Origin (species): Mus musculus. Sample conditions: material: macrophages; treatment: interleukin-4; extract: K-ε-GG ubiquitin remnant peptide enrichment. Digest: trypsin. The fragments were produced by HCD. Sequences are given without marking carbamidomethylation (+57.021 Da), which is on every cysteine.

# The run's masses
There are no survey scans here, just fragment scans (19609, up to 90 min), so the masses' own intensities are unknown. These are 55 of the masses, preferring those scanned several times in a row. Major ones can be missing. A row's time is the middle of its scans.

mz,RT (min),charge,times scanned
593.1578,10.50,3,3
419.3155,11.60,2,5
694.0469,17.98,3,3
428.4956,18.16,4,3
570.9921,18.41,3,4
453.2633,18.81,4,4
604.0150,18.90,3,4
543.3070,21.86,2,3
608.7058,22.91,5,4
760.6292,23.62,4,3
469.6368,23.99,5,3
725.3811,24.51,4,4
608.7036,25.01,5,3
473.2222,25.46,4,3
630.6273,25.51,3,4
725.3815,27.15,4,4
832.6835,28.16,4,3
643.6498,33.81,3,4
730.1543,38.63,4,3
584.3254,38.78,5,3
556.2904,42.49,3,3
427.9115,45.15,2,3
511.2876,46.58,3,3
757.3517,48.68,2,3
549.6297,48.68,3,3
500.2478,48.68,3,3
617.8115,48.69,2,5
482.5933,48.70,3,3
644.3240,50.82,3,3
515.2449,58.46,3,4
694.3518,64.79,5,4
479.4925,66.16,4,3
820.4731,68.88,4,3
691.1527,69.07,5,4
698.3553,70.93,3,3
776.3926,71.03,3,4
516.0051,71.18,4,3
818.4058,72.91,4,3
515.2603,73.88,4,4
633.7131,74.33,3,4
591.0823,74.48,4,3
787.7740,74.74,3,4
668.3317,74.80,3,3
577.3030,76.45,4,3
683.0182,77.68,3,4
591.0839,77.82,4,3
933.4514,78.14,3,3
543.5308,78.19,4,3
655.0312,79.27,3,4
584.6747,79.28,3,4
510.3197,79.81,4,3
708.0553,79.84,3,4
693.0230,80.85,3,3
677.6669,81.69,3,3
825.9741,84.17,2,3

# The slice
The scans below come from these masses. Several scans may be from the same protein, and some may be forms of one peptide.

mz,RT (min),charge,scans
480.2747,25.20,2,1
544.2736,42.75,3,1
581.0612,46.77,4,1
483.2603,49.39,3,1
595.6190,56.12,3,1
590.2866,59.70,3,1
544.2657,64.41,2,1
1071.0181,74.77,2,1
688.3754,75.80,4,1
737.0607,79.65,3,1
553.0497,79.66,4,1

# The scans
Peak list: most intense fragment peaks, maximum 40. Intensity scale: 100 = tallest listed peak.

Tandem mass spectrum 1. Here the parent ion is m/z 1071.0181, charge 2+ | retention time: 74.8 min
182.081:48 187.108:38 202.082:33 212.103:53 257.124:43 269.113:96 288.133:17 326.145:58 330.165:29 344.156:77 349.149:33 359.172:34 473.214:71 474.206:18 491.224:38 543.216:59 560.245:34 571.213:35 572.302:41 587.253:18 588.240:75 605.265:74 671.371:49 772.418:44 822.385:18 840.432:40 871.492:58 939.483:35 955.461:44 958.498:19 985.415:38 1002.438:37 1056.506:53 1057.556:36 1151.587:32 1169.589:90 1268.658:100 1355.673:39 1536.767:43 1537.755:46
Ion assignments: 182.081 -> y1, 269.113 -> y2, 939.483 -> y7, 1536.767 -> y12, 257.124 -> b3, 344.156 -> b4, 491.224 -> b5, 605.265 -> b6, 1002.438 -> b9, 326.145 -> b4-H2O, 473.214 -> b5-H2O, 587.253 -> b6-H2O, 588.240 -> b6-NH3, 985.415 -> b9-NH3, 187.108 -> VS internal, 202.082 -> NS internal, 212.103 -> NP internal, 330.165 -> DTL internal, 349.149 -> NSF internal, 359.172 -> FNP internal, 572.302 -> LK[+114.0429]DT internal, 840.432 -> PNWSLK[+114.0429] internal
Top candidate: AANSFNPNWSLK[+114.0429]DTLVSY (90%)
Source protein: E3 ubiquitin-protein ligase RNF213 (Rnf213, E9Q555)

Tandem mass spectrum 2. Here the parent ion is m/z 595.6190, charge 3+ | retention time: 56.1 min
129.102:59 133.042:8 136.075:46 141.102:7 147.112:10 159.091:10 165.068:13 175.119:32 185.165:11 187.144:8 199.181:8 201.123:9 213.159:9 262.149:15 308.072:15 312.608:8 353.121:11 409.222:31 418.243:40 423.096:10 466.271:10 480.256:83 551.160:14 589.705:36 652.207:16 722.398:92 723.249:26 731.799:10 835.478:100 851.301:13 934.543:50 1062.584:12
Ion assignments: 175.119 -> y1, 262.149 -> y2, 409.222 -> y3, 480.256 -> y4, 722.398 -> y5, 835.478 -> y6, 418.243 -> y6++, 934.543 -> y7, 1062.584 -> y8, 308.072 -> b2, 423.096 -> b3, 551.160 -> b4, 652.207 -> b5, 723.249 -> b6, 851.301 -> b7, 185.165 -> VL-CO internal, 213.159 -> VL internal, 133.042 -> imm C(cam)
Top candidate: M[+15.9949]CDQTAQVLK[+114.0429]AFSR (99%)
Source protein: E3 ubiquitin-protein ligase RNF213 (Rnf213, E9Q555)

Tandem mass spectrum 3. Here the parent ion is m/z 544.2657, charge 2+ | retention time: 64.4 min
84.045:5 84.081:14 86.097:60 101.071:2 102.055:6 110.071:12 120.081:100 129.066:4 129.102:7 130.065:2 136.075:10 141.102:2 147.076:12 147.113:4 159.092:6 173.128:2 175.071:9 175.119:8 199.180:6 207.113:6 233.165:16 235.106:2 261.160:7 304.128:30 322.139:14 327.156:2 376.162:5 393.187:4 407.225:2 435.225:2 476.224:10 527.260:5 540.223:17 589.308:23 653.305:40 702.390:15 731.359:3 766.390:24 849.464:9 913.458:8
Ion assignments: 175.119 -> y1, 393.187 -> y2, 540.223 -> y3, 653.305 -> y4, 327.156 -> y4++, 766.390 -> y5, 913.458 -> y6, 175.071 -> b2, 322.139 -> b3, 435.225 -> b4, 376.162 -> y2-NH3, 476.224 -> y3-CH4SO, 589.308 -> y4-CH4SO, 702.390 -> y5-CH4SO, 849.464 -> y6-CH4SO, 304.128 -> b3-H2O, 147.076 -> a2, 407.225 -> a4, 207.113 -> SF-CO internal, 233.165 -> FL-CO internal, 235.106 -> SF internal, 261.160 -> FL internal, 86.097 -> imm L/I, 120.081 -> imm F, 159.092 -> imm W
Top candidate: SSFLIM[+15.9949]W[+31.9898]R (90%)
Source protein: Vacuolar protein-sorting-associated protein 25 (Vps25, Q9CQ80)

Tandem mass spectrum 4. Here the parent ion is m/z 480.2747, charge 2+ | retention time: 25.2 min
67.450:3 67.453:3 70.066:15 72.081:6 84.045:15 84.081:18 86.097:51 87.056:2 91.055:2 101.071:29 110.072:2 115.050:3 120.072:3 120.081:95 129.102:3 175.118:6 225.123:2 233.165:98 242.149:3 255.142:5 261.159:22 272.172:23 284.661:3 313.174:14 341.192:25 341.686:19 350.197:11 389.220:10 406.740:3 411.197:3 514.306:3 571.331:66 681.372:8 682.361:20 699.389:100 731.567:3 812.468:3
Ion assignments: 175.118 -> y1, 272.172 -> y2, 514.306 -> y3, 571.331 -> y4, 699.389 -> y5, 350.197 -> y5++, 812.468 -> y6, 406.740 -> y6++, 261.159 -> b2, 389.220 -> b3, 255.142 -> y2-NH3, 682.361 -> y5-NH3, 341.686 -> y5-NH3++, 233.165 -> a2, 242.149 -> LQ internal, 70.066 -> imm P, 84.045 -> imm Q-NH3, 86.097 -> imm L/I, 101.071 -> imm Q, 120.081 -> imm F
Top candidate: FLQGK[+114.0429]PR (99%)
Source protein: E3 ubiquitin-protein ligase RNF213 (Rnf213, E9Q555)

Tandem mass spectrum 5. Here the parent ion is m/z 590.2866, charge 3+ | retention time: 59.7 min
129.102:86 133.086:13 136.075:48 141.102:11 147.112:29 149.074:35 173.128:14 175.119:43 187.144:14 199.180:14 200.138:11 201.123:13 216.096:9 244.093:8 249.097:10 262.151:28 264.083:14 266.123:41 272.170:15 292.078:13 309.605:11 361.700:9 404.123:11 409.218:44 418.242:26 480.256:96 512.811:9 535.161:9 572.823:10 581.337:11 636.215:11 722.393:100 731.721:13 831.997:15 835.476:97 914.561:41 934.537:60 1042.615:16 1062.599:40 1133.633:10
Against scan 2, the neutral mass is about 16.00 Da lighter. The peaks in common include scan 2's y2, y3, y4, y5, y6, y6++, y7 and y8. Shifted by that mass: that scan's b2 to 292.078, b4 to 535.161, b5 to 636.215.
Ion assignments: 175.119 -> y1, 262.151 -> y2, 409.218 -> y3, 480.256 -> y4, 722.393 -> y5, 361.700 -> y5++, 835.476 -> y6, 418.242 -> y6++, 934.537 -> y7, 1062.599 -> y8, 1133.633 -> y9, 292.078 -> b2, 535.161 -> b4, 636.215 -> b5, 264.083 -> a2, 216.096 -> DQ-CO internal, 244.093 -> DQ internal, 404.123 -> CDQ internal
Top candidate: MCDQTAQVLK[+114.0429]AFSR (99%)
Source protein: E3 ubiquitin-protein ligase RNF213 (Rnf213, E9Q555)

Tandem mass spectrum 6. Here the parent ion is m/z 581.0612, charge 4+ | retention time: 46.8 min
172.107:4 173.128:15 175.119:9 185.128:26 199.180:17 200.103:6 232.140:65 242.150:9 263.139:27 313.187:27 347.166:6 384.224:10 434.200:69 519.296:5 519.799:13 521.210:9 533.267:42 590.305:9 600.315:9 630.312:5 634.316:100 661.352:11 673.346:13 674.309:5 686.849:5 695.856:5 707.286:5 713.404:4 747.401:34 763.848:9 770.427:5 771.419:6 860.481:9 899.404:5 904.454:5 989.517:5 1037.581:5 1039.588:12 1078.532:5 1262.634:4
Ion assignments: 175.119 -> y1, 232.140 -> y2, 347.166 -> y3, 434.200 -> y4, 533.267 -> y5, 634.316 -> y6, 747.401 -> y7, 860.481 -> y8, 989.517 -> y9, 185.128 -> b2, 313.187 -> b3, 384.224 -> b4, 904.454 -> y15-NH3++, 172.107 -> QA-CO internal, 200.103 -> QA internal, 242.150 -> LQ internal
Top candidate: ALQALQQEHK[+114.0429]AEIITVSDGR (99%)
Source protein: Vacuolar protein-sorting-associated protein 25 (Vps25, Q9CQ80)

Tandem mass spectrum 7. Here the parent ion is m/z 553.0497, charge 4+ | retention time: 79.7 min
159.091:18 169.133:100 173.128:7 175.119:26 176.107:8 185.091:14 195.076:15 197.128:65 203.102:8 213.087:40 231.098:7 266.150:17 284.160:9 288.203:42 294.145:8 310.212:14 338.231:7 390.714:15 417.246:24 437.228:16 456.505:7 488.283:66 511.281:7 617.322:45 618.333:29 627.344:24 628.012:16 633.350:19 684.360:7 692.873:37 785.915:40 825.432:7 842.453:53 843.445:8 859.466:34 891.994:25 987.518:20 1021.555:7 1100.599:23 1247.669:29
Ion assignments: 175.119 -> y1, 288.203 -> y2, 417.246 -> y3, 488.283 -> y4, 617.322 -> y5, 859.466 -> y6, 987.518 -> y7, 1100.599 -> y8, 1247.669 -> y9, 692.873 -> y10++, 785.915 -> y11++, 842.453 -> y12++, 891.994 -> y13++, 627.344 -> y14+++, 231.098 -> b2, 684.360 -> y10-NH3++, 213.087 -> b2-H2O, 203.102 -> a2, 169.133 -> VP-CO internal, 197.128 -> VP internal, 310.212 -> PVL internal, 437.228 -> LWH internal, 633.350 -> PVLWH internal, 159.091 -> imm W
Top candidate: ETVPVLWHFLQK[+114.0429]EAELR (99%)
Source protein: E3 ubiquitin-protein ligase RNF213 (Rnf213, E9Q555)

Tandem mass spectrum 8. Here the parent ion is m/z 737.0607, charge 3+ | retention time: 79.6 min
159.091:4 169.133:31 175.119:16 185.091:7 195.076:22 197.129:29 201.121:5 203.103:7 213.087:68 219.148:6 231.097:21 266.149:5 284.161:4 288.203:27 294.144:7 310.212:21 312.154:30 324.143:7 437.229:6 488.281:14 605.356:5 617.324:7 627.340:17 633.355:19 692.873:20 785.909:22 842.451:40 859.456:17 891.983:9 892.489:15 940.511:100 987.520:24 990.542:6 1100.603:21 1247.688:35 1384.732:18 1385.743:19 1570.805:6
Same neutral mass as scan 7, in a different charge state and at about the same time. The peaks in common include scan 7's y6, y7, y8, y10++, y11++, y12++, y13++ and y14+++.
Ion assignments: 175.119 -> y1, 288.203 -> y2, 488.281 -> y4, 617.324 -> y5, 859.456 -> y6, 987.520 -> y7, 1100.603 -> y8, 1384.732 -> y10, 692.873 -> y10++, 1570.805 -> y11, 785.909 -> y11++, 842.451 -> y12++, 891.983 -> y13++, 940.511 -> y14++, 627.340 -> y14+++, 231.097 -> b2, 213.087 -> b2-H2O, 312.154 -> b3-H2O, 203.103 -> a2, 169.133 -> VP-CO internal, 197.129 -> VP internal, 201.121 -> TV internal, 310.212 -> PVL internal, 324.143 -> WH internal, 437.229 -> LWH internal, 159.091 -> imm W, 892.489 -> y13++ iso1, 1385.743 -> y10 iso1
Top candidate: ETVPVLWHFLQK[+114.0429]EAELR (99%)
Source protein: E3 ubiquitin-protein ligase RNF213 (Rnf213, E9Q555)

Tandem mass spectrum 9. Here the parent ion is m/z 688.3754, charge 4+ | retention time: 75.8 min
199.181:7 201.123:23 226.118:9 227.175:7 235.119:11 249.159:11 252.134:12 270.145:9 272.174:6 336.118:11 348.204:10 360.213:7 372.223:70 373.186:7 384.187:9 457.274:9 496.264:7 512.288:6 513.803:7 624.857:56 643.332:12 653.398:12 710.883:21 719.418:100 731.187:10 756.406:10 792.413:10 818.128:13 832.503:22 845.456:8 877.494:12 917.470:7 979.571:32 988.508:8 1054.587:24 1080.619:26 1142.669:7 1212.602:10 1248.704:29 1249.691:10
Ion assignments: 372.223 -> y3, 719.418 -> y6, 360.213 -> y6++, 832.503 -> y7, 979.571 -> y8, 1080.619 -> y9, 1248.704 -> y11, 624.857 -> y11++, 710.883 -> y13++, 792.413 -> y14++, 201.123 -> b2, 1054.587 -> b9, 270.145 -> b3-H2O, 384.187 -> b4-H2O, 199.181 -> II-CO internal, 226.118 -> PQ internal, 227.175 -> II internal, 235.119 -> PH internal, 336.118 -> YGD internal, 348.204 -> LPH internal, 457.274 -> TK[+114.0429]I internal, 653.398 -> PVTK[+114.0429]I internal
Top candidate: ISSNPVTK[+114.0429]IIYGDPATFLPHLPQK (90%)
Source protein: E3 ubiquitin-protein ligase RNF213 (Rnf213, E9Q555)

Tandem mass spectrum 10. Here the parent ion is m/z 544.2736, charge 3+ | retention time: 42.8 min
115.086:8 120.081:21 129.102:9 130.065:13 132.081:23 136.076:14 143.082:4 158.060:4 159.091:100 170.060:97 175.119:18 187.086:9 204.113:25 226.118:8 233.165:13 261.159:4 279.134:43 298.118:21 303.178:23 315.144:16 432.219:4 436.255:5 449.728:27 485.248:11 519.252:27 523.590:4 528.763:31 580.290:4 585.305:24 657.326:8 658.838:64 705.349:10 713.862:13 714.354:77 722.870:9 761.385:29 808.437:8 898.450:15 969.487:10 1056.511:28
Ion assignments: 175.119 -> y1, 303.178 -> y2, 432.219 -> y3, 519.252 -> y4, 761.385 -> y5, 898.450 -> y6, 449.728 -> y6++, 969.487 -> y7, 485.248 -> y7++, 1056.511 -> y8, 528.763 -> y8++, 585.305 -> y9++, 658.838 -> y10++, 722.870 -> y11++, 315.144 -> b2, 713.862 -> y11-H2O++, 714.354 -> y11-NH3++, 298.118 -> b2-NH3, 233.165 -> FL-CO internal, 261.159 -> FL internal, 120.081 -> imm F, 159.091 -> imm W
Top candidate: WQFLSAHK[+114.0429]SEQR (99%)
Source protein: E3 ubiquitin-protein ligase RNF213 (Rnf213, E9Q555)

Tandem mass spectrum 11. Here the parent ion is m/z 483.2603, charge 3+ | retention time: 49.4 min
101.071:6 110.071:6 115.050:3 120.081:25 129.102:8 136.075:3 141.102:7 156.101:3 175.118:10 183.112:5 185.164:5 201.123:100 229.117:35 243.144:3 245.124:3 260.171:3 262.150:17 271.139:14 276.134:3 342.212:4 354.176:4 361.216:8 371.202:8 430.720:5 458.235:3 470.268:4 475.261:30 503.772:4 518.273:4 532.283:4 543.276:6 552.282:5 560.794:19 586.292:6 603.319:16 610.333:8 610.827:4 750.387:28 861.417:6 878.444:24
Ion assignments: 175.118 -> y1, 262.150 -> y2, 361.216 -> y3, 475.261 -> y4, 603.319 -> y5, 750.387 -> y6, 878.444 -> y7, 560.794 -> y8++, 610.333 -> y9++, 229.117 -> b2, 245.124 -> y2-NH3, 458.235 -> y4-NH3, 586.292 -> y5-NH3, 861.417 -> y7-NH3, 430.720 -> y7-H2O++, 552.282 -> y8-NH3++, 201.123 -> a2, 276.134 -> QF internal, 342.212 -> VK[+114.0429] internal, 371.202 -> K[+114.0429]Q internal, 470.268 -> VK[+114.0429]Q internal, 518.273 -> K[+114.0429]QF internal, 101.071 -> imm Q, 120.081 -> imm F
Top candidate: DLVK[+114.0429]QFQNVSR (99%)
Source protein: E3 ubiquitin-protein ligase RNF213 (Rnf213, E9Q555)

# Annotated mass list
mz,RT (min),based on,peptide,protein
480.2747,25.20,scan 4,FLQGK[+114.0429]PR,Rnf213
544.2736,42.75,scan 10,WQFLSAHK[+114.0429]SEQR,Rnf213
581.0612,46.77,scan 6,ALQALQQEHK[+114.0429]AEIITVSDGR,Vps25
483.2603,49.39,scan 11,DLVK[+114.0429]QFQNVSR,Rnf213
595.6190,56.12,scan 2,M[+15.9949]CDQTAQVLK[+114.0429]AFSR,Rnf213
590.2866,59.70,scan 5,MCDQTAQVLK[+114.0429]AFSR,Rnf213
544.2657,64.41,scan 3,SSFLIM[+15.9949]W[+31.9898]R,Vps25
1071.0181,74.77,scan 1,AANSFNPNWSLK[+114.0429]DTLVSY,Rnf213
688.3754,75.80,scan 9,ISSNPVTK[+114.0429]IIYGDPATFLPHLPQK,Rnf213
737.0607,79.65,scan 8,ETVPVLWHFLQK[+114.0429]EAELR,Rnf213
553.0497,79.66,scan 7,ETVPVLWHFLQK[+114.0429]EAELR,Rnf213

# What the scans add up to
- Scans 1, 2, 4, 5, 7, 8, 9, 10 and 11: 7 peptides of E3 ubiquitin-protein ligase RNF213 (Rnf213, E9Q555). These scans cover residues 4652-4675, 4706-4722, 4736-4746, 4907-4913, 4999-5012, 5022-5033 and 5089-5106 of its 5148 residues.
- Scans 3 and 6: 2 peptides of Vacuolar protein-sorting-associated protein 25 (Vps25, Q9CQ80). These scans cover residues 95-102 and 152-171 of its 176 residues.